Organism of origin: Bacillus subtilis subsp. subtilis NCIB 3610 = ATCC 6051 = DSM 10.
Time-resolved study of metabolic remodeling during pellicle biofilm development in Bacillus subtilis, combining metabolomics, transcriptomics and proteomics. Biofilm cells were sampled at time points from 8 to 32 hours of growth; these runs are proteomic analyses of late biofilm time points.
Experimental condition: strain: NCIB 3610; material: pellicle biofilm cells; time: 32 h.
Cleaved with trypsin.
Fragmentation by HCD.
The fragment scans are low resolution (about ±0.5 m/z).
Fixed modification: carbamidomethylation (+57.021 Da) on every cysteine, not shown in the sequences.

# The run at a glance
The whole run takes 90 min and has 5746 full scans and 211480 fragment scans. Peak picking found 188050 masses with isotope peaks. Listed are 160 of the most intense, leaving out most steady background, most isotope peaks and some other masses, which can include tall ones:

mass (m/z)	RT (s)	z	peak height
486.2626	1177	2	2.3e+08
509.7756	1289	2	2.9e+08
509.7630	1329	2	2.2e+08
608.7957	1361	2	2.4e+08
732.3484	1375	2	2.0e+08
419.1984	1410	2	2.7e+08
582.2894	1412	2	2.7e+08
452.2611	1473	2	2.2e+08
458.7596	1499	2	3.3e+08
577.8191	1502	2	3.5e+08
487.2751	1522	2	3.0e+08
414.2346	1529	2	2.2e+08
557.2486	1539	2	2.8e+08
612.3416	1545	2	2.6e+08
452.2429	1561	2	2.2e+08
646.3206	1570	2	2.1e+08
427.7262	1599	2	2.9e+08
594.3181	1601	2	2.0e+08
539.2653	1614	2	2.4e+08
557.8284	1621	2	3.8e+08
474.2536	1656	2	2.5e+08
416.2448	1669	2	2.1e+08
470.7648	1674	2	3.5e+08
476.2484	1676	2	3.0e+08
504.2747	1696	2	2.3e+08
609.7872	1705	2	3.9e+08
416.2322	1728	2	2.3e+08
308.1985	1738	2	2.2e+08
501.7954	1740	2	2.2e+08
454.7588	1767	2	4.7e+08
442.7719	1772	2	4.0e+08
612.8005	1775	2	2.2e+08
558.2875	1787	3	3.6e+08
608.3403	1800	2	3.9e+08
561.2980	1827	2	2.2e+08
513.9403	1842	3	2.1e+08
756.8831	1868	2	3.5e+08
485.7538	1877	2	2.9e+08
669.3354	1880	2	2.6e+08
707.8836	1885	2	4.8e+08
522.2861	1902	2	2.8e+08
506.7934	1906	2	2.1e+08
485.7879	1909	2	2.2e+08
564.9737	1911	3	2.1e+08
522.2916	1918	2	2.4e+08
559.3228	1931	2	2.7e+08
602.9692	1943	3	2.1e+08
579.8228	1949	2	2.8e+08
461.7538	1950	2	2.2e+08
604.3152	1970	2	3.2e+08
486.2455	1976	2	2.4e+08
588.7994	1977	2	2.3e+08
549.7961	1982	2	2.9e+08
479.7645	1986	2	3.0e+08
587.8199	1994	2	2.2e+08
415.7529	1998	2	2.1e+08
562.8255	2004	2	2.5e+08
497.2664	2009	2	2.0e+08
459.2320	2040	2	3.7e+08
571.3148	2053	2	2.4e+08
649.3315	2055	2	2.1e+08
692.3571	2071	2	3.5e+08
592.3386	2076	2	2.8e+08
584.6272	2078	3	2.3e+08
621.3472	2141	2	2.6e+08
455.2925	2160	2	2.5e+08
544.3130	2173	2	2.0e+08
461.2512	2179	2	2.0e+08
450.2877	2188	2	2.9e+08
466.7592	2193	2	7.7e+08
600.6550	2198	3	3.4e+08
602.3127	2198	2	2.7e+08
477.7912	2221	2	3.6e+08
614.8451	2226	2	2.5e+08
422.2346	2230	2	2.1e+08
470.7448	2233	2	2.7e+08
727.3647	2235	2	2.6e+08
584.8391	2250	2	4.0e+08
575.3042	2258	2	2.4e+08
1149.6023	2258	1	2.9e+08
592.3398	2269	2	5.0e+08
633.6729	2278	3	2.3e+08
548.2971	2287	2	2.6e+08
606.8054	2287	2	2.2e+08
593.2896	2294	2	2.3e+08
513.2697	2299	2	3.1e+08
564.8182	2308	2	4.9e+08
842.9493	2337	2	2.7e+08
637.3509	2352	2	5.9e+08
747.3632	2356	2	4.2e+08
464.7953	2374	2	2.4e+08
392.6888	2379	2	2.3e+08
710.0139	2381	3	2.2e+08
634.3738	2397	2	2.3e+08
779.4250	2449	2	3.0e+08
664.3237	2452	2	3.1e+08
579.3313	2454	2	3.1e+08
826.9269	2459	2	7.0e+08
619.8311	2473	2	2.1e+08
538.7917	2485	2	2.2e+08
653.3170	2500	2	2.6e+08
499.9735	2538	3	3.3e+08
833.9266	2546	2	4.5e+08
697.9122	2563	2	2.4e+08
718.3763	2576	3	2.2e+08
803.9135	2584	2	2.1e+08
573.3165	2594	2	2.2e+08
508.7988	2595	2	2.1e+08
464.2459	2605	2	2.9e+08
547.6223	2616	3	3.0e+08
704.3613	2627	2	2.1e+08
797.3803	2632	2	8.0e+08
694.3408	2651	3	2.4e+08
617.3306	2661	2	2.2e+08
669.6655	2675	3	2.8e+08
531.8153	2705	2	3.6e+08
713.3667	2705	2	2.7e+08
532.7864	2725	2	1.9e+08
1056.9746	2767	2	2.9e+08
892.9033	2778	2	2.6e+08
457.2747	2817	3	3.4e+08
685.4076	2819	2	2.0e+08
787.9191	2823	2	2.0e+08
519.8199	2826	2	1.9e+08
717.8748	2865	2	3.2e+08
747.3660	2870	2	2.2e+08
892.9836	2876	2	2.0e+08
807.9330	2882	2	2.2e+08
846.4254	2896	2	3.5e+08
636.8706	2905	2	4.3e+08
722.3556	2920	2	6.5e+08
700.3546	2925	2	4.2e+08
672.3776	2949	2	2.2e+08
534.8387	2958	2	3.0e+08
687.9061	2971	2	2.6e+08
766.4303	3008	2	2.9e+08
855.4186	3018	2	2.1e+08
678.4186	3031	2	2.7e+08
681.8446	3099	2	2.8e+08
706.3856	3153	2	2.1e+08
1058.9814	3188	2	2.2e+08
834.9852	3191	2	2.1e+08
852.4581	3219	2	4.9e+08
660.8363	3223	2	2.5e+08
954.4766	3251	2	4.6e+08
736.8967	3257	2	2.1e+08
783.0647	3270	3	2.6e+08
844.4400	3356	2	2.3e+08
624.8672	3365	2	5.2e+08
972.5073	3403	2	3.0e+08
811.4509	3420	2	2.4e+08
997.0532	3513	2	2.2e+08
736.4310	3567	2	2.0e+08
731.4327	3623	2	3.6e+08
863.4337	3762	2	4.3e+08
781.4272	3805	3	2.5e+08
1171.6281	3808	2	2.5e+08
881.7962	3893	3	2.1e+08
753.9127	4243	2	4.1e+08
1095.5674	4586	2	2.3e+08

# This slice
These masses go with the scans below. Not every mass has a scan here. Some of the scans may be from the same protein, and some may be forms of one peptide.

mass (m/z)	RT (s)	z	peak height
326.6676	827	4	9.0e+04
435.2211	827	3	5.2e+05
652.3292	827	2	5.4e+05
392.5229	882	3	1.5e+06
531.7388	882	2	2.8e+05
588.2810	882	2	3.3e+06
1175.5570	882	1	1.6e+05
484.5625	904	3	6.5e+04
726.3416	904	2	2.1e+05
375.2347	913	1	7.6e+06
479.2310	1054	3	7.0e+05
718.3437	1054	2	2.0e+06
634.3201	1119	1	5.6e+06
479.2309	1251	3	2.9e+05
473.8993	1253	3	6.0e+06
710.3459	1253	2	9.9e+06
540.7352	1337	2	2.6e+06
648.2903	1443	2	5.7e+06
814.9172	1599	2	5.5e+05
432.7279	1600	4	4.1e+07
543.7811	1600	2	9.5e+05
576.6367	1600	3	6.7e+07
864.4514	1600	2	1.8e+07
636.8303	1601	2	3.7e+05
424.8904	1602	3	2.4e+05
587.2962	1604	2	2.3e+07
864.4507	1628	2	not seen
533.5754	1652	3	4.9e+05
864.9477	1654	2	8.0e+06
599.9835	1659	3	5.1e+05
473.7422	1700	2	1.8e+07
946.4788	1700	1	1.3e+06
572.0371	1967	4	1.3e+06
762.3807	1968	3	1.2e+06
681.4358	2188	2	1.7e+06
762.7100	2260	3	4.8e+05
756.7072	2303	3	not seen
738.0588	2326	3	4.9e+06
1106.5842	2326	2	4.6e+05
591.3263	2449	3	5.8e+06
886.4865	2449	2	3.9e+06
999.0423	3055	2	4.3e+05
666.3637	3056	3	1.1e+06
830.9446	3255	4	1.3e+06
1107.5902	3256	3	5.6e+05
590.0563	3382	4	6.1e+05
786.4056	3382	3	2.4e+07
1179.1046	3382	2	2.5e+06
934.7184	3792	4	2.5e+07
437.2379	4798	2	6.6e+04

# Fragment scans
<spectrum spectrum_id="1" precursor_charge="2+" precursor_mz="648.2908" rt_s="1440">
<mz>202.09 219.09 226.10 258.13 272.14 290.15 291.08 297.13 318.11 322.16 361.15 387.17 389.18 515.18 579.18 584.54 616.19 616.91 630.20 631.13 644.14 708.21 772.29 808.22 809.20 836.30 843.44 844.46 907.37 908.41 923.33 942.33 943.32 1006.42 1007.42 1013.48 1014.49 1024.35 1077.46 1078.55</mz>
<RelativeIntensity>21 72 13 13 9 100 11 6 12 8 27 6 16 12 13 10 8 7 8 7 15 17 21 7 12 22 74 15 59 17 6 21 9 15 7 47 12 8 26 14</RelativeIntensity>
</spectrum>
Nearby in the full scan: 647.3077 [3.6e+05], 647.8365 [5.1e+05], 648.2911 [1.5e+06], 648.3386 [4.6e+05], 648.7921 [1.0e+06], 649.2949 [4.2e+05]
Best hit: AM(+15.99)AVAQEQEM(+15.99)R
Confidence: 99%
Competing matches: none
Protein: Flotillin-like protein FloA (floA, P54466)
Interpreted peaks: b2 (219.09), b3-H2O (272.14), b3 (290.15), y2 (322.16), a4 (361.15), b4 (389.18), y4 (579.18), y5 (708.21), y6 (836.30), y7 (907.37), y7+i (908.41), y8 (1006.42), y8+i (1007.42), y9 (1077.46), y9+i (1078.55)

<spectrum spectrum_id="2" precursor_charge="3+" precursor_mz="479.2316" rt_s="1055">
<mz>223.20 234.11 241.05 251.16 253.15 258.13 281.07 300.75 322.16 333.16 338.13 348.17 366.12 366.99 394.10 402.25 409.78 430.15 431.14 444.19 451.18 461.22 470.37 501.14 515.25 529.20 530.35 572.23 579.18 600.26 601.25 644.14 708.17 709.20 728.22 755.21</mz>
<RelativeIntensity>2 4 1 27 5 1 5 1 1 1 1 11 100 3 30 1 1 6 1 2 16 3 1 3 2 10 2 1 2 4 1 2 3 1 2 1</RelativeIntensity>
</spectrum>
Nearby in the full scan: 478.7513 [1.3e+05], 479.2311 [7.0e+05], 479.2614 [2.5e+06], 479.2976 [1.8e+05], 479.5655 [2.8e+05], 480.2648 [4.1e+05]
Against scan 1, this peptide measures about 140.11 Da heavier. The peaks in common include that scan's y4 and y5. Moved by the same mass: scan 1's b3 to 430.15 (b4 here), b4 to 529.20 (b5 here).
Best hit: RAMAVAQEQEM(+15.99)R
Confidence: 99%
Competing matches: none
Protein: Flotillin-like protein FloA (floA, P54466)
Interpreted peaks: b4 (430.15), b4+i (431.14), y3 (451.18), b5 (529.20), b5+i (530.35), y4 (579.18), b6 (600.26), b6+i (601.25), y5 (708.17), y5+i (709.20)

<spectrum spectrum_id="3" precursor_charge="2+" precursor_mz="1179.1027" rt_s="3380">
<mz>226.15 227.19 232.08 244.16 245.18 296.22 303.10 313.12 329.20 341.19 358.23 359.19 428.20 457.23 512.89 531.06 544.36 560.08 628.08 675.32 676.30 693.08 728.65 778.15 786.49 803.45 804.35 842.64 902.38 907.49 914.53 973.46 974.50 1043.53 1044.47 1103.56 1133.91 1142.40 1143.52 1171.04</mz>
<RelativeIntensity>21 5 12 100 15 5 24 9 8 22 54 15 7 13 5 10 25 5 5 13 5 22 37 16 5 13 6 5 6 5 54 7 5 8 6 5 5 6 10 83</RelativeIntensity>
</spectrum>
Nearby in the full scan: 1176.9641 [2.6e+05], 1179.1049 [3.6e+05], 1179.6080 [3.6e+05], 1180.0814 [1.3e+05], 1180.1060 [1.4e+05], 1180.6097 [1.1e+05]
Best hit: CAAIDLAGRDVLEAVQMSVNPK
Confidence: 99%
Competing matches: none
Protein: Flotillin-like protein FloA (floA, P54466)
Interpreted peaks: y2-H2O (226.15), b2 (232.08), y2 (244.16), b3 (303.10), y3-NH3 (341.19), y3 (358.23), y3+i (359.19), y4 (457.23), b5 (531.06), y5 (544.36), y6 (675.32), y6+i (676.30), b13²⁺ (693.08), b14²⁺ (728.65), b15²⁺ (778.15), y7-NH3 (786.49), y7 (803.45), y7+i (804.35), y8 (902.38), b17²⁺ (907.49), y9 (973.46), y9+i (974.50), b10 (1043.53), b10+i (1044.47), prec-NH3²⁺ (1171.04)

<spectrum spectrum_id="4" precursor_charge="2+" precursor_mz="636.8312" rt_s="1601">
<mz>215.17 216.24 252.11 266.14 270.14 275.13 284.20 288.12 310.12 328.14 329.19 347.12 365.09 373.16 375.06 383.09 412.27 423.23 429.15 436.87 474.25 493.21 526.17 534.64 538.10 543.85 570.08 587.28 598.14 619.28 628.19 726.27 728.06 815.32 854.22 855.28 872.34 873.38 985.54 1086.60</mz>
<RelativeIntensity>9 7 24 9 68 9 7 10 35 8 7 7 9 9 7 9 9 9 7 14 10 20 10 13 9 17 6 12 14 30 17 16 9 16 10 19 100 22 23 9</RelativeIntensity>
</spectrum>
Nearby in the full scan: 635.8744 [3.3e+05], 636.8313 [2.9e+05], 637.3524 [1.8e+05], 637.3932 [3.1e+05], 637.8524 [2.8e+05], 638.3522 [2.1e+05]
Best hit: VSTIGSSDNHKK
Confidence: 99%
Competing matches: none
Protein: Flotillin-like protein FloA (floA, P54466)
Interpreted peaks: b3-H2O (270.14), y2 (275.13), b3 (288.12), y6²⁺ (365.09), a4 (373.16), b4-H2O (383.09), y3 (412.27), y8²⁺ (436.87), y9²⁺ (493.21), y4 (526.17), y10²⁺ (543.85), y11²⁺ (587.28), y7 (815.32), y8-NH3 (855.28), y8 (872.34), y8+i (873.38), y9 (985.54), y10 (1086.60)

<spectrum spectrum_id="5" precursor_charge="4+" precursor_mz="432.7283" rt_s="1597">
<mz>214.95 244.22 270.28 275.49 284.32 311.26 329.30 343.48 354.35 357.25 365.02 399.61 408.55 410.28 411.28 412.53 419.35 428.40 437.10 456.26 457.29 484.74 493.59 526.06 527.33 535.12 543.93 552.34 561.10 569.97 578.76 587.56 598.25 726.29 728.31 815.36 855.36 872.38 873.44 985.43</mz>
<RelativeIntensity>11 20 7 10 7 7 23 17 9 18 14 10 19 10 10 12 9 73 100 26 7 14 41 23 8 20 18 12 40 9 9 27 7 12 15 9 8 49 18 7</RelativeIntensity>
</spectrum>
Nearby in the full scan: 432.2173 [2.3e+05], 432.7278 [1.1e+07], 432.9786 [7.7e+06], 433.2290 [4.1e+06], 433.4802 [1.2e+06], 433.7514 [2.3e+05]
Compared with scan 4, this peptide measures about 455.24 Da heavier. The two peak together, so the shorter may have broken off the longer in the ion source. The peaks in common include scan 4's y4, y6²⁺, y7, y8, y8²⁺, y9, y9²⁺ and y11²⁺.
Best hit: VGEGIVSTIGSSDNHKK
Confidence: 99%
Competing matches: none
Protein: Flotillin-like protein FloA (floA, P54466)
Interpreted peaks: y9³⁺ (329.30), y6²⁺ (365.02), prec-H2O⁴⁺ (428.40), y8²⁺ (437.10), b5 (456.26), y9²⁺ (493.59), y4 (526.06), a6 (527.33), y10²⁺ or y16³⁺ (543.93), y11²⁺ (587.56), y6 (728.31), y7 (815.36), y8-NH3 (855.36), y8 (872.38), y8+i (873.44), y9 (985.43)

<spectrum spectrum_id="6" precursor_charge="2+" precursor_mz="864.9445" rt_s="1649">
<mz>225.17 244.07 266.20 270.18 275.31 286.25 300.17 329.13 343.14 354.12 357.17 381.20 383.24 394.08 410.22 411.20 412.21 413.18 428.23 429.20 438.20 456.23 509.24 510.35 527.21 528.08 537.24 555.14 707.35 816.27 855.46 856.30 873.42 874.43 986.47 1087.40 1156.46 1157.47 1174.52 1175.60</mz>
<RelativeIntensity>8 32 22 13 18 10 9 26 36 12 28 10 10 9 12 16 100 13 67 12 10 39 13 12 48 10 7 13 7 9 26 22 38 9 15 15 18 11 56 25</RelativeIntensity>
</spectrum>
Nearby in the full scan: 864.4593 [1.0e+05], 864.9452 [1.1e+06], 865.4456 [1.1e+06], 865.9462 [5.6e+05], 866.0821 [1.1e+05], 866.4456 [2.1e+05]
Best hit: VGEGIVSTIGSSDN(+0.98)HKK
Confidence: 98%
Competing matches: none
Protein: Flotillin-like protein FloA (floA, P54466)
Interpreted peaks: y2 (275.31), b4 (343.14), y3 (412.21), y3+i (413.18), a5 or y8-H2O²⁺ (428.23), b5-H2O (438.20), b5 (456.23), y4-H2O (509.24), y4 (527.21), y4+i (528.08), b6-H2O (537.24), b6 (555.14), y7 (816.27), y8 (873.42), y8+i (874.43), y9 (986.47), y10 (1087.40), y11-H2O (1156.46), y11 (1174.52), y11+i (1175.60)

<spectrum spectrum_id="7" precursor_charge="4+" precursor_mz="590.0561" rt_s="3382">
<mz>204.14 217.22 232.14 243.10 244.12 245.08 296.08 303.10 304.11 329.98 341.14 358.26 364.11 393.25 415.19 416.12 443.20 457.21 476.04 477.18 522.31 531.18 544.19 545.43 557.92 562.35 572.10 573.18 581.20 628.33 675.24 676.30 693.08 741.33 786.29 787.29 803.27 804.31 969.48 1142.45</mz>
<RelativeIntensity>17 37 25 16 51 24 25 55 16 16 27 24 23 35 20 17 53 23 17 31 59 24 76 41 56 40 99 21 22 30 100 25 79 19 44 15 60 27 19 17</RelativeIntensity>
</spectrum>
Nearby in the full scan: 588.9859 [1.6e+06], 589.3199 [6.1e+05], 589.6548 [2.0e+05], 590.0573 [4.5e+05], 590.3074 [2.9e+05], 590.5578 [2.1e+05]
Same neutral mass as scan 3, in a different charge state and at about the same time. Recurring here: that scan's b5, b13²⁺, y2, y3, y4, y5, y6 and y7.
Best hit: CAAIDLAGRDVLEAVQMSVNPK
Confidence: 99%
Competing matches: none
Protein: Flotillin-like protein FloA (floA, P54466)
Interpreted peaks: a2 (204.14), b2 (232.14), y2 (244.12), b3 (303.10), y3-NH3 (341.14), y3 (358.26), y4 (457.21), b10²⁺ (522.31), b5 (531.18), y5 (544.19), b11²⁺ or y16³⁺ (572.10), b12²⁺ (628.33), y6 (675.24), y6+i (676.30), b13²⁺ (693.08), y7 (803.27), y7+i (804.31), b11 (1142.45)

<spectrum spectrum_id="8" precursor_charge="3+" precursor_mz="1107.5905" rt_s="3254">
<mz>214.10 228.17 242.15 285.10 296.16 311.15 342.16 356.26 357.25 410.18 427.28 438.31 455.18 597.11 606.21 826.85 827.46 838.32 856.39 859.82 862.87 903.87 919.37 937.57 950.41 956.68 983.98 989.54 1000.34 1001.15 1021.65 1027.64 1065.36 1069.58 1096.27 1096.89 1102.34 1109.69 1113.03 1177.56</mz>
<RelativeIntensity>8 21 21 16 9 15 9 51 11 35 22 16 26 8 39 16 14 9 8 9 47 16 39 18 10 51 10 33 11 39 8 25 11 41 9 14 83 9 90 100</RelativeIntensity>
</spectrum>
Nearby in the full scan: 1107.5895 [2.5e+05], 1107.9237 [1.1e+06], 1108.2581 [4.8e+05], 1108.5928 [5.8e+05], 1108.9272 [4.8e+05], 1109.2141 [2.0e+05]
Best hit: AGLNVGTNQLESHYLAGGNVDRVVNALIAAQR
Confidence: 90%
Competing matches: none
Protein: Flotillin-like protein FloA (floA, P54466)
Interpreted peaks: a3 (214.10), b5²⁺ (228.17), b3 (242.15), y2-H2O (285.10), b4 (356.26), b4+i (357.25), y4-H2O or a5 (427.28), b5-NH3 (438.31), b5 (455.18), y11²⁺ (606.21), y16²⁺ (826.85), b9-NH3 or y8-H2O (838.32), y8 (856.39), y17²⁺ (862.87), y25³⁺ (903.87), y18²⁺ (919.37), y9-H2O or y26³⁺ (937.57), b10-H2O or y27-H2O³⁺ (950.41), y28³⁺ or b20-H2O²⁺ (989.54), y20²⁺ (1069.58), y21²⁺ (1113.03), y22²⁺ (1177.56)

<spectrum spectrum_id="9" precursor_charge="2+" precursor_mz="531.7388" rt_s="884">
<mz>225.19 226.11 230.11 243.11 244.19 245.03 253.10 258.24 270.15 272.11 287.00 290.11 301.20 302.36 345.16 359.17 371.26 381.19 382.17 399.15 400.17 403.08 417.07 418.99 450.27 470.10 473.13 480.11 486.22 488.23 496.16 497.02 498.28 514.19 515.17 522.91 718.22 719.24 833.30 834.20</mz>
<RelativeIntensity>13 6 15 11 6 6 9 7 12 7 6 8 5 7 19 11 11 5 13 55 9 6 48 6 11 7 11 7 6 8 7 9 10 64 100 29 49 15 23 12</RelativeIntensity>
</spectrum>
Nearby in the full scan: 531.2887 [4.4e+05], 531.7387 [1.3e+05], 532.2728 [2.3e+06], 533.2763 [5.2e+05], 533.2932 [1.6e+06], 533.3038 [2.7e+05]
Best hit: TKDPSDEDR
Confidence: 95%
Competing matches: none
Protein: Flotillin-like protein FloA (floA, P54466)
Interpreted peaks: b2 (230.11), y2-H2O (272.11), y2 (290.11), b3 (345.16), y7²⁺ (417.07), prec-H2O²⁺ (522.91), y6 (718.22), y6+i (719.24), y7 (833.30), y7+i (834.20)

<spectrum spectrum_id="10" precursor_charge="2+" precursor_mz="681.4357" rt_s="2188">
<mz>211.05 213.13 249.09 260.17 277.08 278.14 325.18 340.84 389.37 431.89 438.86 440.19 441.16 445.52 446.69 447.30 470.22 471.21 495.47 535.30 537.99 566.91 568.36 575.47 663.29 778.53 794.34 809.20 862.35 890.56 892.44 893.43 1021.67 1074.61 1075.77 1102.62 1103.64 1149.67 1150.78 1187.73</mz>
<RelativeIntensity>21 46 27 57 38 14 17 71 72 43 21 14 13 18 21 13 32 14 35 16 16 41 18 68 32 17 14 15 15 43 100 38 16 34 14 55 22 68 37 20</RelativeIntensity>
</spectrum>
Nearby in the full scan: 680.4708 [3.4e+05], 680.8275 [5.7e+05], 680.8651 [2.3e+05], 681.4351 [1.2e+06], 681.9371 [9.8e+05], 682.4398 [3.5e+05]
Best hit: VIPNRVVNPLIK
Confidence: 60%
Competing matches: none
Protein: Flotillin-like protein FloA (floA, P54466), if the peptide is right
Interpreted peaks: b2 (213.13), y2 (260.17), b8²⁺ (446.69), y4 (470.22), y4+i (471.21), b9²⁺ (495.47), y10²⁺ (575.47), b7 (778.53), b8 (892.44), b8+i (893.43), b10 (1102.62), b10+i (1103.64), y10 (1149.67), y10+i (1150.78), a11 (1187.73)

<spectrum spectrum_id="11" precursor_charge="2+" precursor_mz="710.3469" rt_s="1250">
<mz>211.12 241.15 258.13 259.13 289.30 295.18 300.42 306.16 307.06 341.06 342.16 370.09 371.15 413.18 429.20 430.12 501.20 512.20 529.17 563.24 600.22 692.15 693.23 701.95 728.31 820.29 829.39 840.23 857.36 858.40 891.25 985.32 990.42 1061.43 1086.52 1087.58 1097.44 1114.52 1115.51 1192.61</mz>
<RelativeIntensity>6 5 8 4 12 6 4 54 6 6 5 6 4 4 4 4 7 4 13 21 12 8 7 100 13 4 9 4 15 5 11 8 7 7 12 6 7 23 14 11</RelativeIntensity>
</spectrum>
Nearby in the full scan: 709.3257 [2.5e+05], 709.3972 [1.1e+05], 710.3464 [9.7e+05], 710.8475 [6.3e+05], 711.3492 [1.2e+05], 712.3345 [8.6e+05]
Compared with scan 2, the neutral mass is about 15.99 Da lighter. Recurring here: that scan's b5 and b6. Moved by the same mass: scan 2's y4 to 563.24, y5 to 692.15.
Best hit: RAMAVAQEQEMR
Confidence: 99%
Competing matches: none
Protein: Flotillin-like protein FloA (floA, P54466)
Interpreted peaks: b2-NH3 (211.12), y2 (306.16), b3-H2O (341.06), b4-NH3 (413.18), a5 (501.20), b5-NH3 (512.20), b5 (529.17), y4 (563.24), b6 (600.22), y5 (692.15), b7 (728.31), y6 (820.29), a8 (829.39), b8-NH3 (840.23), b8 (857.36), b8+i (858.40), y7 (891.25), b9 (985.32), y8 (990.42), y9 (1061.43), a10 (1086.52), b10-NH3 (1097.44), b10 (1114.52), b10+i (1115.51), y10 (1192.61)

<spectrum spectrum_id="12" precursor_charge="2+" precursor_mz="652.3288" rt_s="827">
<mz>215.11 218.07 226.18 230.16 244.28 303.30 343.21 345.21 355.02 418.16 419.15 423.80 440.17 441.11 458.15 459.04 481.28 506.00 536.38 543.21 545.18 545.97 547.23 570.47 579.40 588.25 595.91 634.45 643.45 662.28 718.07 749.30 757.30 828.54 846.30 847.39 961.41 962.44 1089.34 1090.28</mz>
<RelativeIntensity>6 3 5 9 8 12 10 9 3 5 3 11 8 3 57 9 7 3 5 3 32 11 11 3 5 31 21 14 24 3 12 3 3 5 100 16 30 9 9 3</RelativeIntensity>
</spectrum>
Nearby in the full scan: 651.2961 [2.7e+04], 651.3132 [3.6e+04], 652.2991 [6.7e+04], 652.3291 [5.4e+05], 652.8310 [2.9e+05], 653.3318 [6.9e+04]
Best hit: LTKDPSDEDRK
Confidence: 99%
Competing matches: none
Protein: Flotillin-like protein FloA (floA, P54466)
Interpreted peaks: b2 (215.11), y2 (303.30), b3 (343.21), y3 (418.16), y7²⁺ (423.80), b4-H2O (440.17), b4 (458.15), b4+i (459.04), y8²⁺ (481.28), y9-H2O²⁺ (536.38), y9²⁺ (545.18), y4 (547.23), b10²⁺ (579.40), y10²⁺ (595.91), prec-H2O²⁺ (643.45), y5 (662.28), y6 (749.30), b7 (757.30), y7 (846.30), y7+i (847.39), y8 (961.41), y8+i (962.44), y9 (1089.34), y9+i (1090.28)

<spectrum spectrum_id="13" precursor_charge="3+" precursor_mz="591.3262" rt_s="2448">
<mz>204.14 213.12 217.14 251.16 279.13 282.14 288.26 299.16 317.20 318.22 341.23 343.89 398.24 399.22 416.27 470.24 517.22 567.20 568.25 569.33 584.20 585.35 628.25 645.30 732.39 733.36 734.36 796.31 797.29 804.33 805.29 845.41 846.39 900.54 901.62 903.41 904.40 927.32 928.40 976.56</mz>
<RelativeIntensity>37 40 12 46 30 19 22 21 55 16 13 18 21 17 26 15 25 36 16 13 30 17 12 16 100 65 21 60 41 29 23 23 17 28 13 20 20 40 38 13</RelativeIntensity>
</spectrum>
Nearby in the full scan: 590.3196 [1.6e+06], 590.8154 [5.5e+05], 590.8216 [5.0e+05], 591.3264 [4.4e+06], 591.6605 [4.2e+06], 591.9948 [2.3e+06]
Best hit: KVLENPDMISQTVLGK
Confidence: 99%
Competing matches: none
Protein: Flotillin-like protein FloA (floA, P54466)
Interpreted peaks: y2 (204.14), y3-H2O (299.16), y3 (317.20), b3 or b6²⁺ (341.23), y4 (416.27), b4 (470.24), y5 (517.22), b5-NH3 (567.20), b5-NH3+i (568.25), b5 (584.20), b11²⁺ or y6-NH3 (628.25), y6 (645.30), y7 (732.39), b7 (796.31), b15-H2O²⁺ (804.33), y8 (845.41), b8 (927.32), y9 (976.56)

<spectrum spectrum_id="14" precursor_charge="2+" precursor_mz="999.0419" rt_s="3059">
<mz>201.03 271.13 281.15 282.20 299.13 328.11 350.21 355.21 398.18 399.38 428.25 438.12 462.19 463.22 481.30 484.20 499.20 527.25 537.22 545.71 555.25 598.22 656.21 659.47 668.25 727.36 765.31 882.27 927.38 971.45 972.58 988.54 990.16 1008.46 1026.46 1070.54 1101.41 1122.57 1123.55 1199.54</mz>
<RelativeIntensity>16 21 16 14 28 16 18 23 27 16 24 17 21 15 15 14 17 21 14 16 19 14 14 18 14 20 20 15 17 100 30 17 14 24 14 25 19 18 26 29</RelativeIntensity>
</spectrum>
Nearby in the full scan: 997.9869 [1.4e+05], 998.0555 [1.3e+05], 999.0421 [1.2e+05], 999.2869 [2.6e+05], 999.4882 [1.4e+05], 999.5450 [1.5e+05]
Best hit: AKVVEAEAEVPLAMAEALR
Confidence: 99%
Competing matches: none
Protein: Flotillin-like protein FloA (floA, P54466)
Interpreted peaks: a3 or y2-NH3 (271.13), b3-H2O (281.15), b3 (299.13), b4 (398.18), a5 (499.20), b5 (527.25), b6 (598.22), b7 (727.36), b9 (927.38), y9 (971.45), y9+i (972.58), prec-H2O²⁺ (990.16), b10-H2O (1008.46), b10 (1026.46), y10 (1070.54), b11 (1123.55), y11 (1199.54)

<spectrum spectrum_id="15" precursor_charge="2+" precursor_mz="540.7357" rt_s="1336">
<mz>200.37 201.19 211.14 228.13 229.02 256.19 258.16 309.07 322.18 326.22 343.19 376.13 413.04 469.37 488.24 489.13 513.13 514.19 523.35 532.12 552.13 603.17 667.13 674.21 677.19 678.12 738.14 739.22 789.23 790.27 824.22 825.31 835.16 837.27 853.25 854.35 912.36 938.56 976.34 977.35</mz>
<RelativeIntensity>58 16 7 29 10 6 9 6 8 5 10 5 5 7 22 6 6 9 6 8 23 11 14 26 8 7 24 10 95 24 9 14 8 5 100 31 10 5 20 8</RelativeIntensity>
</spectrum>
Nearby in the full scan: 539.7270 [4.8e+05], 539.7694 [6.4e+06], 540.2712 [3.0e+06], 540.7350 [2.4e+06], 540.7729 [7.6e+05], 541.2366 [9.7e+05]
Best hit: NIDADTEM(+15.99)R
Confidence: 99%
Competing matches: none
Protein: Flotillin-like protein FloA (floA, P54466)
Interpreted peaks: b2-NH3 (211.14), b2 (228.13), y2 (322.18), b3-NH3 (326.22), b3 (343.19), y4 (552.13), y5 (667.13), y6 (738.14), y6+i (739.22), y7-H2O (835.16), y7 (853.25), y7+i (854.35)

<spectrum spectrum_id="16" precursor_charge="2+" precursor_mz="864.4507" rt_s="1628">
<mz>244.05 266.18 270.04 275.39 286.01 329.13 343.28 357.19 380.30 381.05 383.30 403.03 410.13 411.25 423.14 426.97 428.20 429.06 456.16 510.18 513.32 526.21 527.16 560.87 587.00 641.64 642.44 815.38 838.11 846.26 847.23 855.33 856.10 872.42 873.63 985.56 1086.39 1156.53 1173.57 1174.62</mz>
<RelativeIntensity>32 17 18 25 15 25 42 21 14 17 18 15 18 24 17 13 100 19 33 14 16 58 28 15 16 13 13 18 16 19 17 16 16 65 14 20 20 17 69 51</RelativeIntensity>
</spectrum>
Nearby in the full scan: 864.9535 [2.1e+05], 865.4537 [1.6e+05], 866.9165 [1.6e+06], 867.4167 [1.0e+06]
The same neutral mass as scan 5, in a different charge state. The peaks in common include that scan's b5, y4, y7, y8 and y9.
Best hit: VGEGIVSTIGSSDNHKK
Confidence: 99%
Competing matches: none
Protein: Flotillin-like protein FloA (floA, P54466)
Interpreted peaks: y2 (275.39), b3 (286.01), b4 (343.28), b5 (456.16), y4 (526.21), b7 (642.44), y7 (815.38), y8 (872.42), y9 (985.56), y10 (1086.39), y11-NH3 (1156.53), y11 (1173.57), y11+i (1174.62)

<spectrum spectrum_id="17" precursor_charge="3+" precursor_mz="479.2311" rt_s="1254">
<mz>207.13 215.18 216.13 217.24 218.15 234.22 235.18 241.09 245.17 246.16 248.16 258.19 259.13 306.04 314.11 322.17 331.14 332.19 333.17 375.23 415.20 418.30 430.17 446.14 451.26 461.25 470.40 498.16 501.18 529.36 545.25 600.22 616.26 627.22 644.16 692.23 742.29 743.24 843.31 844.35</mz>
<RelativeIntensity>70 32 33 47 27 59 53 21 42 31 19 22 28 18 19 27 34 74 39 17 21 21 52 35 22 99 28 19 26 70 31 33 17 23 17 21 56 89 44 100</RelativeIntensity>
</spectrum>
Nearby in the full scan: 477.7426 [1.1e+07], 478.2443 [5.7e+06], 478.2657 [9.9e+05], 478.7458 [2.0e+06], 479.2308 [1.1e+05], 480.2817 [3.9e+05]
Relative to scan 11, this peptide measures about 15.99 Da heavier. Recurring here: scan 11's y2 and y5. Moved by the same mass: scan 11's b5 to 545.25, b6 to 616.26.
Best hit: RAM(+15.99)AVAQEQEMR
Confidence: 65%
Competing matches: RAMAVAQEQEM(+15.99)R (25%)
Localization is not certain.
Protein: Flotillin-like protein FloA (floA, P54466)
Interpreted peaks (top candidate): y2 (306.04), b3 (375.23), a4 or y3-NH3 (418.30), b4 or y7²⁺ (446.14), b9²⁺ (501.18), b5 (545.25), b6 (616.26), y5 (692.23)

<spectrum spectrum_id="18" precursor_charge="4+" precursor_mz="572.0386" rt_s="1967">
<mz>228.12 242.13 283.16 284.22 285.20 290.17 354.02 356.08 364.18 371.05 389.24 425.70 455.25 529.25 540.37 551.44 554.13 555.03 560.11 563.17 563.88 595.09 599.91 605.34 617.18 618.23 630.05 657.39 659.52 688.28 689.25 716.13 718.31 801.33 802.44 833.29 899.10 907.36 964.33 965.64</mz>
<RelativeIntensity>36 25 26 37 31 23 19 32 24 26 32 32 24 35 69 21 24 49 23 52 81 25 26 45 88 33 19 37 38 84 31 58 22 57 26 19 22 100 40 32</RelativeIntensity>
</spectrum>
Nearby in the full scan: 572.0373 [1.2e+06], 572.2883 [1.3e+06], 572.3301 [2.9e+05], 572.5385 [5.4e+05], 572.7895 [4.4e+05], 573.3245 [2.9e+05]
Relative to scan 8, this peptide measures about 1035.62 Da lighter. Shared peaks include scan 8's b3, b4 and b5. Shifted by that mass, divided by the ion's charge: scan 8's y20²⁺ to 551.44 (y10²⁺ here), y22²⁺ to 659.52 (y12²⁺ here).
Best hit: AGLNVGTNQLESHYLAGGNVDR
Confidence: 99%
Competing matches: none
Protein: Flotillin-like protein FloA (floA, P54466)
Interpreted peaks: b3 (242.13), y2 (290.17), b4 (356.08), b8²⁺ (364.18), y3-H2O (371.05), y3 (389.24), b5 (455.25), b11-H2O²⁺ (540.37), y10²⁺ (551.44), y5 (560.11), y11²⁺ or b7-H2O (595.09), y6 (617.18), y6+i (618.23), y12²⁺ (659.52), y7 (688.28), y7+i (689.25), y13²⁺ (716.13), y8 (801.33), y8+i (802.44), y9 (964.33), y18²⁺ (965.64)

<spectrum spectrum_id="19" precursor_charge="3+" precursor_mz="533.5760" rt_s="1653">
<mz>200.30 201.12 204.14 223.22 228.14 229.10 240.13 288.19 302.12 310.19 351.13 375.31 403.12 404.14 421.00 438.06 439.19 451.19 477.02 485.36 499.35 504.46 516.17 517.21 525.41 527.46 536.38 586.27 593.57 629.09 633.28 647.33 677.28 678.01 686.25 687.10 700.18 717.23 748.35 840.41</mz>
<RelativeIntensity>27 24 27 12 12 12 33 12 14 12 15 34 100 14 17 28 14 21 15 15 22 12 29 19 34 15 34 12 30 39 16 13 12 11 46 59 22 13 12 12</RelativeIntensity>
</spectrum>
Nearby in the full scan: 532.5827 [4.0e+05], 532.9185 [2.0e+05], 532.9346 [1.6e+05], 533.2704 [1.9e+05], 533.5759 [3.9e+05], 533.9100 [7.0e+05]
Best hit: NIDADTEMRDSFGK
Confidence: 99%
Competing matches: none
Protein: Flotillin-like protein FloA (floA, P54466)
Interpreted peaks: y2 (204.14), b2 (228.14), y3 (351.13), y7²⁺ (421.00), y4 (438.06), y8²⁺ (485.36), y10²⁺ (593.57), y11²⁺ (629.09), y12²⁺ (686.25), y7 (840.41)

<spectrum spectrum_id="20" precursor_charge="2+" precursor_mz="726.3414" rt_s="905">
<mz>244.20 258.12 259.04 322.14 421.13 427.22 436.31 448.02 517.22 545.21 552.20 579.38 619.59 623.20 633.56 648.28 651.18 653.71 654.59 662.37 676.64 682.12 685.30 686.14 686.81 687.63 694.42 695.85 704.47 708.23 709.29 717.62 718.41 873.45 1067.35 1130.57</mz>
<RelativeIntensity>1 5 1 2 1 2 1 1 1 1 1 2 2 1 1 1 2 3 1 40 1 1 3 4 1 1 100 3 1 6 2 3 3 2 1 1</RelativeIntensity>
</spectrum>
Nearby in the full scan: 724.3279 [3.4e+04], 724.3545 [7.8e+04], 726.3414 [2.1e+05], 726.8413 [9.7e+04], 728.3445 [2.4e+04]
Best hit: RAM(+15.99)AVAQEQEM(+15.99)R
Confidence: 90%
Competing matches: none
Protein: Flotillin-like protein FloA (floA, P54466)
Interpreted peaks: y2 (322.14), y5 (708.23), y5+i (709.29), prec-H2O²⁺ (717.62), b8 (873.45), b10 (1130.57)

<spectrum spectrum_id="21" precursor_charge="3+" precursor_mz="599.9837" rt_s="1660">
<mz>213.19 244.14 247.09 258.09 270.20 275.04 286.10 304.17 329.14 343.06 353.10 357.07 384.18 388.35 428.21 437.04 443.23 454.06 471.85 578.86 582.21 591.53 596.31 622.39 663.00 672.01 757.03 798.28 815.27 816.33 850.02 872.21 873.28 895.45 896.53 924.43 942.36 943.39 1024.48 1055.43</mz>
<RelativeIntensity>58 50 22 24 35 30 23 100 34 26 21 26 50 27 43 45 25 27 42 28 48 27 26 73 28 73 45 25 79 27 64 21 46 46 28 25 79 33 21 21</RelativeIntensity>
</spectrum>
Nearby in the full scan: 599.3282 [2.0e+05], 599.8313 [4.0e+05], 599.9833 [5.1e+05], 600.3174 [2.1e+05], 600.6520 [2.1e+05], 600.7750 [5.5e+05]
Against scan 16, the neutral mass is about 70.04 Da heavier. Shared peaks include that scan's b3 and b4. Shifted by that mass: scan 16's y4 to 596.31, y8 to 942.36, y9 to 1055.43.
Best hit: VGEGIVSTIGSSDNHK(+70.04)K
Confidence: 75%
Competing matches: none
Protein: Flotillin-like protein FloA (floA, P54466), if the peptide is right
Interpreted peaks: a3 (258.09), b3 (286.10), b4 (343.06), y7²⁺ (443.23), y8²⁺ (471.85), y10²⁺ (578.86), y4 (596.31), y11²⁺ (622.39), y12-H2O²⁺ (663.00), y12²⁺ (672.01), y14²⁺ (757.03), y6 (798.28), y16²⁺ (850.02), y8-H2O (924.43), y8 (942.36), y8+i (943.39), y9 (1055.43)

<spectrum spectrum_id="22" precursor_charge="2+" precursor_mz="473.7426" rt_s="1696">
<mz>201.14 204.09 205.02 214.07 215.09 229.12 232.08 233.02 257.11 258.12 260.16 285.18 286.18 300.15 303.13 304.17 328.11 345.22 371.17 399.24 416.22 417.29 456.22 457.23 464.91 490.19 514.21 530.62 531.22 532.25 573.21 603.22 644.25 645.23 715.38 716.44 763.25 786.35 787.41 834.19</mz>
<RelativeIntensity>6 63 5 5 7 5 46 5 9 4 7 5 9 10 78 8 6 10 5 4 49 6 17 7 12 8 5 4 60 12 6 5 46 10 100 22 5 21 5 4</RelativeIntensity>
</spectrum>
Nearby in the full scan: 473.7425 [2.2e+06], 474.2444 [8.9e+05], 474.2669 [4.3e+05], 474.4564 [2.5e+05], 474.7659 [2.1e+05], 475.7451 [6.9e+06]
Best hit: CAAIDLAGR
Confidence: 99%
Competing matches: none
Protein: Flotillin-like protein FloA (floA, P54466)
Interpreted peaks: a2 (204.09), y2-NH3 (215.09), y2 or b2 (232.08), y5-H2O²⁺ (257.11), y3-NH3 (286.18), y3 (303.13), y4-NH3 (399.24), y4 (416.22), y4+i (417.29), prec-H2O²⁺ (464.91), y5 (531.22), y5+i (532.25), y6 or b6 (644.25), y7 (715.38), y7+i (716.44), y8 (786.35), y8+i (787.41)

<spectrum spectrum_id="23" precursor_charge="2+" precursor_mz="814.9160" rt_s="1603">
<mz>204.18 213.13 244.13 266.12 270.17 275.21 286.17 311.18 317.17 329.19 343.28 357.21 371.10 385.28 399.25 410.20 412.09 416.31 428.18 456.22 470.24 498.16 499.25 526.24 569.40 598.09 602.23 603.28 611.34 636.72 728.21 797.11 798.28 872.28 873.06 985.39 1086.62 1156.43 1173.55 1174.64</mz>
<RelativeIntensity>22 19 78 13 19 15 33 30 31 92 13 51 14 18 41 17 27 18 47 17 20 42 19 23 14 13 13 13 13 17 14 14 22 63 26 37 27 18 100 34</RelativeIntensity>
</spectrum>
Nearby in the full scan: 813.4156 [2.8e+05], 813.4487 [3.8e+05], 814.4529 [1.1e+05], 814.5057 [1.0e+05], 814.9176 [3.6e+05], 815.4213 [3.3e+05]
Relative to scan 5, the neutral mass is about 99.07 Da lighter. The two peak together, so the shorter may have broken off the longer in the ion source. Recurring here: that scan's y4, y6, y8 and y9. Moved by the same mass: that scan's b5 to 357.21 (b4 here).
Best hit: GEGIVSTIGSSDNHKK
Confidence: 99%
Competing matches: none
Protein: Flotillin-like protein FloA (floA, P54466)
Interpreted peaks: b3 (244.13), y2 (275.21), a4 (329.19), b4 (357.21), y3 (412.09), b5 (456.22), y4 (526.24), y12²⁺ (636.72), y6 (728.21), y7-NH3 (798.28), y8 (872.28), y9 (985.39), y10 (1086.62), y11-NH3 (1156.43), y11 (1173.55), y11+i (1174.64)

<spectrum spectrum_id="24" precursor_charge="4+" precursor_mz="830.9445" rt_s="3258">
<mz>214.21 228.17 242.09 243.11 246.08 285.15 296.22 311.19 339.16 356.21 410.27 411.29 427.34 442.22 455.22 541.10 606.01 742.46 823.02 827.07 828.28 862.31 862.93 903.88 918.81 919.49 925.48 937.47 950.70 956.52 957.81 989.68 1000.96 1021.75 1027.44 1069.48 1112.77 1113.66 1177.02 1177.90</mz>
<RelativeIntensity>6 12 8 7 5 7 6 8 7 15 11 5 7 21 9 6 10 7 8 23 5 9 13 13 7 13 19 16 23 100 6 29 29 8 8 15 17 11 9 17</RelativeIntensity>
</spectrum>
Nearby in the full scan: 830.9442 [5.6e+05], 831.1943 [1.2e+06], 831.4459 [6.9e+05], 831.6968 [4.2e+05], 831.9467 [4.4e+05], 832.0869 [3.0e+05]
Same neutral mass as scan 8, at another charge and at about the same time. Recurring here: scan 8's b5, b5²⁺, y11²⁺, y16²⁺, y17²⁺, y18²⁺, y21²⁺ and y25³⁺.
Best hit: AGLNVGTNQLESHYLAGGNVDRVVNALIAAQR
Confidence: 99%
Competing matches: none
Protein: Flotillin-like protein FloA (floA, P54466)
Interpreted peaks: a3 (214.21), b5²⁺ (228.17), b3 (242.09), y2-H2O (285.15), b4-NH3 (339.16), b4 (356.21), b5 (455.22), y11²⁺ (606.01), y7 (742.46), y23³⁺ (823.02), y16²⁺ (827.07), y17²⁺ (862.93), y25³⁺ (903.88), y18²⁺ (919.49), y9-H2O or y26³⁺ (937.47), y27³⁺ (956.52), b20-H2O²⁺ or y28³⁺ (989.68), y19²⁺ or b30-H2O³⁺ (1000.96), y29³⁺ (1027.44), y20²⁺ or a11 (1069.48), y21²⁺ (1112.77), y22²⁺ (1177.02)

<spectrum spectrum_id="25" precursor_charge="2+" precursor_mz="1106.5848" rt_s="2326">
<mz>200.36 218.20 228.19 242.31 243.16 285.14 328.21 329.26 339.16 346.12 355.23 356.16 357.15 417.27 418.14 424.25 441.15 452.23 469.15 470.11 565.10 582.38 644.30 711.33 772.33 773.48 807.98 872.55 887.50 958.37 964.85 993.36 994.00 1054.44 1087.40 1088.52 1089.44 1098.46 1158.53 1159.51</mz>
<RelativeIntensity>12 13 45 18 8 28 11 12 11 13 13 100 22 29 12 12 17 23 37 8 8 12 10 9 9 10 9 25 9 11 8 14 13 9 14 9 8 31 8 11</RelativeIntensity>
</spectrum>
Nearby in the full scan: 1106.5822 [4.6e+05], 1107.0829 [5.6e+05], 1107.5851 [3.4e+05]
Best hit: NIGAILQTDQAEADKNIAQAK
Confidence: 99%
Competing matches: none
Protein: Flotillin-like protein FloA (floA, P54466)
Interpreted peaks: y2 (218.20), b2 (228.19), b3 (285.14), a4 or y3-H2O (328.21), y3-NH3 (329.26), b4-NH3 (339.16), y3 (346.12), b4 (356.16), b4+i (357.15), y4 (417.27), a5 (441.15), b5-NH3 (452.23), b5 (469.15), b5+i (470.11), b6 (582.38), y6 (644.30), y7 (772.33), y16²⁺ (872.55), y8 (887.50), y9 (958.37), b10 (1054.44), y10 (1087.40), y10+i (1088.52), prec-NH3²⁺ (1098.46), y11 (1158.53)

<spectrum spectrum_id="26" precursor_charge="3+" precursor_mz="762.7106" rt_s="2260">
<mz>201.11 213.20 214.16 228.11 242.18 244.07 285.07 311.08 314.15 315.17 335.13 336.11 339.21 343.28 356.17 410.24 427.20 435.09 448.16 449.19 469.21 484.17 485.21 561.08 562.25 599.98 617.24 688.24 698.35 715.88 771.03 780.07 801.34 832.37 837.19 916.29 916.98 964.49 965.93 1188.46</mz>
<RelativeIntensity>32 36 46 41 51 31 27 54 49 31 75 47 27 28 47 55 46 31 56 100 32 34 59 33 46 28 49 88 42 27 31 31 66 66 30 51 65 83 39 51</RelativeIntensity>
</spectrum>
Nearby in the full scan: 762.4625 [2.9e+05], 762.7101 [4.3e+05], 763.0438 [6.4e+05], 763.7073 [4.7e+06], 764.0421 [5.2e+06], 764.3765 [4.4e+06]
Compared with scan 18, the neutral mass is about 0.98 Da heavier. The peaks in common include scan 18's b3, b4, y6, y7, y8, y9, y13²⁺ and y18²⁺.
Best hit: AGLNVGTN(+0.98)QLESHYLAGGNVDR
Confidence: 75%
Competing matches: AGLNVGTNQ(+0.98)LESHYLAGGNVDR (20%)
Localization is not certain.
Protein: Flotillin-like protein FloA (floA, P54466)
Interpreted peaks (top candidate): a3 (214.16), b3 (242.18), b4-NH3 (339.21), b4 (356.17), y6 (617.24), y7 (688.24), y13²⁺ (715.88), y14²⁺ (780.07), y8 (801.34), y15²⁺ (837.19), y17²⁺ (916.29), y9 (964.49), y18²⁺ (965.93), y11 (1188.46)

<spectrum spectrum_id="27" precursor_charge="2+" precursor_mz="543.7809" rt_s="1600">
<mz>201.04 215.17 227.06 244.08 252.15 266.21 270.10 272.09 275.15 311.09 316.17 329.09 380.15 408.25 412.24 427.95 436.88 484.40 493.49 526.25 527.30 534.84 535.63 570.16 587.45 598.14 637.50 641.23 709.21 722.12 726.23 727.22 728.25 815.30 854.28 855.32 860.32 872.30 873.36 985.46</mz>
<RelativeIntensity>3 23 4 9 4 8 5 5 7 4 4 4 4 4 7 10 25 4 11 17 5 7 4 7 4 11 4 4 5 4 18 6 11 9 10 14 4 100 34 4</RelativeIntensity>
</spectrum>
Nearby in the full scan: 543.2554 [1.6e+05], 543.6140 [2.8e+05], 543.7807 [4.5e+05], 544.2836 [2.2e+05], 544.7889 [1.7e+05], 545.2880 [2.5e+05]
Relative to scan 4, this peptide measures about 186.10 Da lighter. Recurring here: scan 4's y2, y3, y4, y7, y8, y8²⁺, y9 and y9²⁺.
Best hit: TIGSSDNHKK
Confidence: 99%
Competing matches: none
Protein: Flotillin-like protein FloA (floA, P54466)
Interpreted peaks: b2 (215.17), a3 (244.08), b3 (272.09), y2 (275.15), y7²⁺ (408.25), y3 (412.24), y8²⁺ (436.88), y9²⁺ (493.49), y4 (526.25), y4+i (527.30), prec-H2O²⁺ (534.84), y5 (641.23), y6 (728.25), y7 (815.30), y8-H2O (854.28), y8-NH3 (855.32), y8 (872.30), y8+i (873.36), y9 (985.46)

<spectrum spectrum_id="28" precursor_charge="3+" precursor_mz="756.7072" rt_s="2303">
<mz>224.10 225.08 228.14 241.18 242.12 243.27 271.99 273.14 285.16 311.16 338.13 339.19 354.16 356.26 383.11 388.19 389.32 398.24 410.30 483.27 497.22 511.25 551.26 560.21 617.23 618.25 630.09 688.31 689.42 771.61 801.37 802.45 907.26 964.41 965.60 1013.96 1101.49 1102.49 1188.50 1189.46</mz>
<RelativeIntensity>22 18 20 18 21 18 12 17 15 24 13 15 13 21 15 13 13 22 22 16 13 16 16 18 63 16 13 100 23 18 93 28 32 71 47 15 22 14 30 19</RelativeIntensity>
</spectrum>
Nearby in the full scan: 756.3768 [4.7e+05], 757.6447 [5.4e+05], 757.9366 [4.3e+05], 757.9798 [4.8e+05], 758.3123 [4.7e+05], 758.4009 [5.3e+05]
Best hit: AGLNVGTNQ(-17.03)LESHYLAGGNVDR
Confidence: 30%
Competing matches: AGLNVGTN(-17.03)QLESHYLAGGNVDR (25%); AGLN(-17.03)VGTNQLESHYLAGGNVDR (20%)
Localization is not certain.
Protein: Flotillin-like protein FloA (floA, P54466), if the peptide is right
Interpreted peaks (top candidate): b3-H2O (224.10), b5²⁺ (228.14), b3 (242.12), y2-NH3 (273.14), b4-H2O (338.13), b4-NH3 (339.19), b4 (356.26), y10²⁺ (551.26), y5 (560.21), y6 (617.23), y6+i (618.25), y7 (688.31), y7+i (689.42), y14²⁺ (771.61), y8 (801.37), y8+i (802.45), y17²⁺ (907.26), y9 (964.41), y9+i (965.60), y19²⁺ (1013.96), y10 (1101.49), y10+i (1102.49), y11 (1188.50), y11+i (1189.46)

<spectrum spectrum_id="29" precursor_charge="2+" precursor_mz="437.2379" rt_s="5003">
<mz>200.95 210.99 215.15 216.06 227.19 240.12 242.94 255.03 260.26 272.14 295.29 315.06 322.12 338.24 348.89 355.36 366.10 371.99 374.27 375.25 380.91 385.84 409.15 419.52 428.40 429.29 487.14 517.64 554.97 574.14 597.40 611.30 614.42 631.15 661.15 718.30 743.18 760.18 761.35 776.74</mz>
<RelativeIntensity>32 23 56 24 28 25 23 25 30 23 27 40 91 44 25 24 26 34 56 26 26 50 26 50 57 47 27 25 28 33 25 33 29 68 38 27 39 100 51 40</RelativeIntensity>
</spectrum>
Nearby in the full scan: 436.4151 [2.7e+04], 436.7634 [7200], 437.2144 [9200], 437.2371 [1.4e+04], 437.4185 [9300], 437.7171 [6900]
Best hit: unassigned

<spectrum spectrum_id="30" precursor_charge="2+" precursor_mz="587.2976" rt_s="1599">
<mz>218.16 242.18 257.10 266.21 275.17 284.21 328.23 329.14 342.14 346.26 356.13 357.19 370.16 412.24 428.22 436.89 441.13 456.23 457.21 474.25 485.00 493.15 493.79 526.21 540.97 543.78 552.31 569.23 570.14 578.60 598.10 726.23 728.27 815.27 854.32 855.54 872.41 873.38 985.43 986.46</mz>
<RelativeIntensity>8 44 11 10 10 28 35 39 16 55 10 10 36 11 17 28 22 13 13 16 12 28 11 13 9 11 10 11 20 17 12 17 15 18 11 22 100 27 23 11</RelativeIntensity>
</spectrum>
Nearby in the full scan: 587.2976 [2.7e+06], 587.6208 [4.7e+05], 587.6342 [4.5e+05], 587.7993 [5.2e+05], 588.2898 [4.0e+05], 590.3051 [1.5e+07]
Compared with scan 27, the neutral mass is about 87.03 Da heavier. Shared peaks include that scan's y3, y4, y6, y7, y8, y8²⁺, y9 and y9²⁺.
Best hit: STIGSSDNHKK
Confidence: 99%
Competing matches: none
Protein: Flotillin-like protein FloA (floA, P54466)
Interpreted peaks: y2-H2O (257.10), y2 (275.17), y3 (412.24), y8²⁺ (436.89), y9²⁺ (493.15), y4 (526.21), y10²⁺ (543.78), y6 (728.27), y7 (815.27), y8-H2O (854.32), y8 (872.41), y8+i (873.38), y9 (985.43), y9+i (986.46)

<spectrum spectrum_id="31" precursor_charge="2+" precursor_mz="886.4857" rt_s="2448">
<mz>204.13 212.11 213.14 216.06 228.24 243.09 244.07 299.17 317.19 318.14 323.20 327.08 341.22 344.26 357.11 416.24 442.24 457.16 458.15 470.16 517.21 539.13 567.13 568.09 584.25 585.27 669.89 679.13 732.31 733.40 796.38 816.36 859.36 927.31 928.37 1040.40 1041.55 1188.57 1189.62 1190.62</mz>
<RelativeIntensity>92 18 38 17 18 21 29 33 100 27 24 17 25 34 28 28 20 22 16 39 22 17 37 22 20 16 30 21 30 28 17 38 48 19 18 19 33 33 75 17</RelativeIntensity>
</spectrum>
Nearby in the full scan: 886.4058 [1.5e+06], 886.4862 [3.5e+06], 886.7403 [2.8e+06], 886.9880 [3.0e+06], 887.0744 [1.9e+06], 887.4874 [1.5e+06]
The same neutral mass as scan 13, at another charge and at about the same time. Recurring here: that scan's b5, b7, b8, y2, y3, y4, y5 and y7.
Best hit: KVLENPDMISQTVLGK
Confidence: 99%
Competing matches: none
Protein: Flotillin-like protein FloA (floA, P54466)
Interpreted peaks: y2 (204.13), b2 (228.24), y3-H2O (299.17), y3 (317.19), b3-H2O (323.20), b3 (341.22), y4 (416.24), a4 (442.24), b4 (470.16), y5 (517.21), b5 (584.25), y7 (732.31), b7 (796.38), b8 (927.31), b9 (1040.40), y11 (1188.57)

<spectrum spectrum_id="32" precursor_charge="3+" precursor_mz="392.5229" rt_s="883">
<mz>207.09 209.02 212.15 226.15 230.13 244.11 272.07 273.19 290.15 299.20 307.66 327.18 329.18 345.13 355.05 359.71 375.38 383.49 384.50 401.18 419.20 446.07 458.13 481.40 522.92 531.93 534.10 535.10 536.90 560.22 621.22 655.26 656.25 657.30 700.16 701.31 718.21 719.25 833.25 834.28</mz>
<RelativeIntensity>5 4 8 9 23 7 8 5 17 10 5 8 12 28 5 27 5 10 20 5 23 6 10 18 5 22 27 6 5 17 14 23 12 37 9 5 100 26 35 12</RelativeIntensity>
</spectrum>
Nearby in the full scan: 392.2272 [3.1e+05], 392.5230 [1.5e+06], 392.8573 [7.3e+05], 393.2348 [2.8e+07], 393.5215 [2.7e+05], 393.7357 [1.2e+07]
Against scan 9, the neutral mass is about 113.08 Da heavier. The two peak together, so the shorter may have broken off the longer in the ion source. The peaks in common include that scan's y2, y6 and y7. Moved by the same mass: that scan's b3 to 458.13 (b4 here).
Best hit: LTKDPSDEDR
Confidence: 99%
Competing matches: none
Protein: Flotillin-like protein FloA (floA, P54466)
Interpreted peaks: y2-H2O (272.07), y2 (290.15), y6²⁺ (359.71), y3-H2O (401.18), y3 (419.20), b4 (458.13), y8²⁺ (481.40), y9²⁺ (531.93), y4 (534.10), y4+i (535.10), y5 (621.22), y6 (718.21), y6+i (719.25), y7 (833.25), y7+i (834.28)

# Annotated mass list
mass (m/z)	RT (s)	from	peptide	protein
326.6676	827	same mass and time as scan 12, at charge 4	LTKDPSDEDRK	floA
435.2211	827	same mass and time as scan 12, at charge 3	LTKDPSDEDRK	floA
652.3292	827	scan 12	LTKDPSDEDRK	floA
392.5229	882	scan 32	LTKDPSDEDR	floA
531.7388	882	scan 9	TKDPSDEDR	floA
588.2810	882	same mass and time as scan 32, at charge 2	LTKDPSDEDR	floA
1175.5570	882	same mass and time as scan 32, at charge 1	LTKDPSDEDR	floA
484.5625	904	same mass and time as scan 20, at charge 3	RAM(+15.99)AVAQEQEM(+15.99)R	floA
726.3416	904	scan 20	RAM(+15.99)AVAQEQEM(+15.99)R	floA
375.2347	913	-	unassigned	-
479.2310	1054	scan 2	RAMAVAQEQEM(+15.99)R	floA
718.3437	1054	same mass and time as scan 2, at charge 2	RAMAVAQEQEM(+15.99)R	floA
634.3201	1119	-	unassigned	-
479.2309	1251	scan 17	RAM(+15.99)AVAQEQEMR (site uncertain)	floA
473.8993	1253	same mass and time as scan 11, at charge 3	RAMAVAQEQEMR	floA
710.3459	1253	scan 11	RAMAVAQEQEMR	floA
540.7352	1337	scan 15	NIDADTEM(+15.99)R	floA
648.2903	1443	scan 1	AM(+15.99)AVAQEQEM(+15.99)R	floA
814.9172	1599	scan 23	GEGIVSTIGSSDNHKK	floA
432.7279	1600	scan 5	VGEGIVSTIGSSDNHKK	floA
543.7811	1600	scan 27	TIGSSDNHKK	floA
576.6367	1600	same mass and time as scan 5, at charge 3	VGEGIVSTIGSSDNHKK	floA
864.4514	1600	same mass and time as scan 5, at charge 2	VGEGIVSTIGSSDNHKK	floA
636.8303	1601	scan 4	VSTIGSSDNHKK	floA
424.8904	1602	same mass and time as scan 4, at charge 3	VSTIGSSDNHKK	floA
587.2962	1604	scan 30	STIGSSDNHKK	floA
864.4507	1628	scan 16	VGEGIVSTIGSSDNHKK	floA
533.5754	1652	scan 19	NIDADTEMRDSFGK	floA
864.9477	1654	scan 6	VGEGIVSTIGSSDN(+0.98)HKK	floA
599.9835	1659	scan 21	VGEGIVSTIGSSDNHK(+70.04)K (uncertain)	floA, if the peptide is right
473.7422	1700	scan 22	CAAIDLAGR	floA
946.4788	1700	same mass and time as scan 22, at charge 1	CAAIDLAGR	floA
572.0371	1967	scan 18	AGLNVGTNQLESHYLAGGNVDR	floA
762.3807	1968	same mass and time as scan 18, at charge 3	AGLNVGTNQLESHYLAGGNVDR	floA
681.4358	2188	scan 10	VIPNRVVNPLIK (uncertain)	floA, if the peptide is right
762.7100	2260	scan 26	AGLNVGTN(+0.98)QLESHYLAGGNVDR (site uncertain)	floA
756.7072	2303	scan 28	AGLNVGTNQ(-17.03)LESHYLAGGNVDR (only a guess)	floA, if the peptide is right
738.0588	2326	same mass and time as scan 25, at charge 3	NIGAILQTDQAEADKNIAQAK	floA
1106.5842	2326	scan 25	NIGAILQTDQAEADKNIAQAK	floA
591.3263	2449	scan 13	KVLENPDMISQTVLGK	floA
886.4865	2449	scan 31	KVLENPDMISQTVLGK	floA
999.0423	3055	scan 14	AKVVEAEAEVPLAMAEALR	floA
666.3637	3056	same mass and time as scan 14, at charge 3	AKVVEAEAEVPLAMAEALR	floA
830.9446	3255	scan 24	AGLNVGTNQLESHYLAGGNVDRVVNALIAAQR	floA
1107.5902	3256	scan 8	AGLNVGTNQLESHYLAGGNVDRVVNALIAAQR	floA
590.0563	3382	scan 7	CAAIDLAGRDVLEAVQMSVNPK	floA
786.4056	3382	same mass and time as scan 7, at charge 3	CAAIDLAGRDVLEAVQMSVNPK	floA
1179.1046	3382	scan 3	CAAIDLAGRDVLEAVQMSVNPK	floA
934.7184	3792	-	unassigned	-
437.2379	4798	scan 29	unassigned	-

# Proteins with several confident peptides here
- Scans 1, 2, 3, 4, 5, 6, 7, 8, 9, 11, 12, 13, 14, 15, 16, 17, 18, 19, 20, 22, 23, 24, 25, 26, 27, 30, 31 and 32: 19 peptides of Flotillin-like protein FloA (floA, P54466). These scans cover residues 69-100, 110-131, 176-207, 230-250, 255-266, 274-292 and 306-330 of its 331 residues. Scans 10, 21 and 28 may belong here too.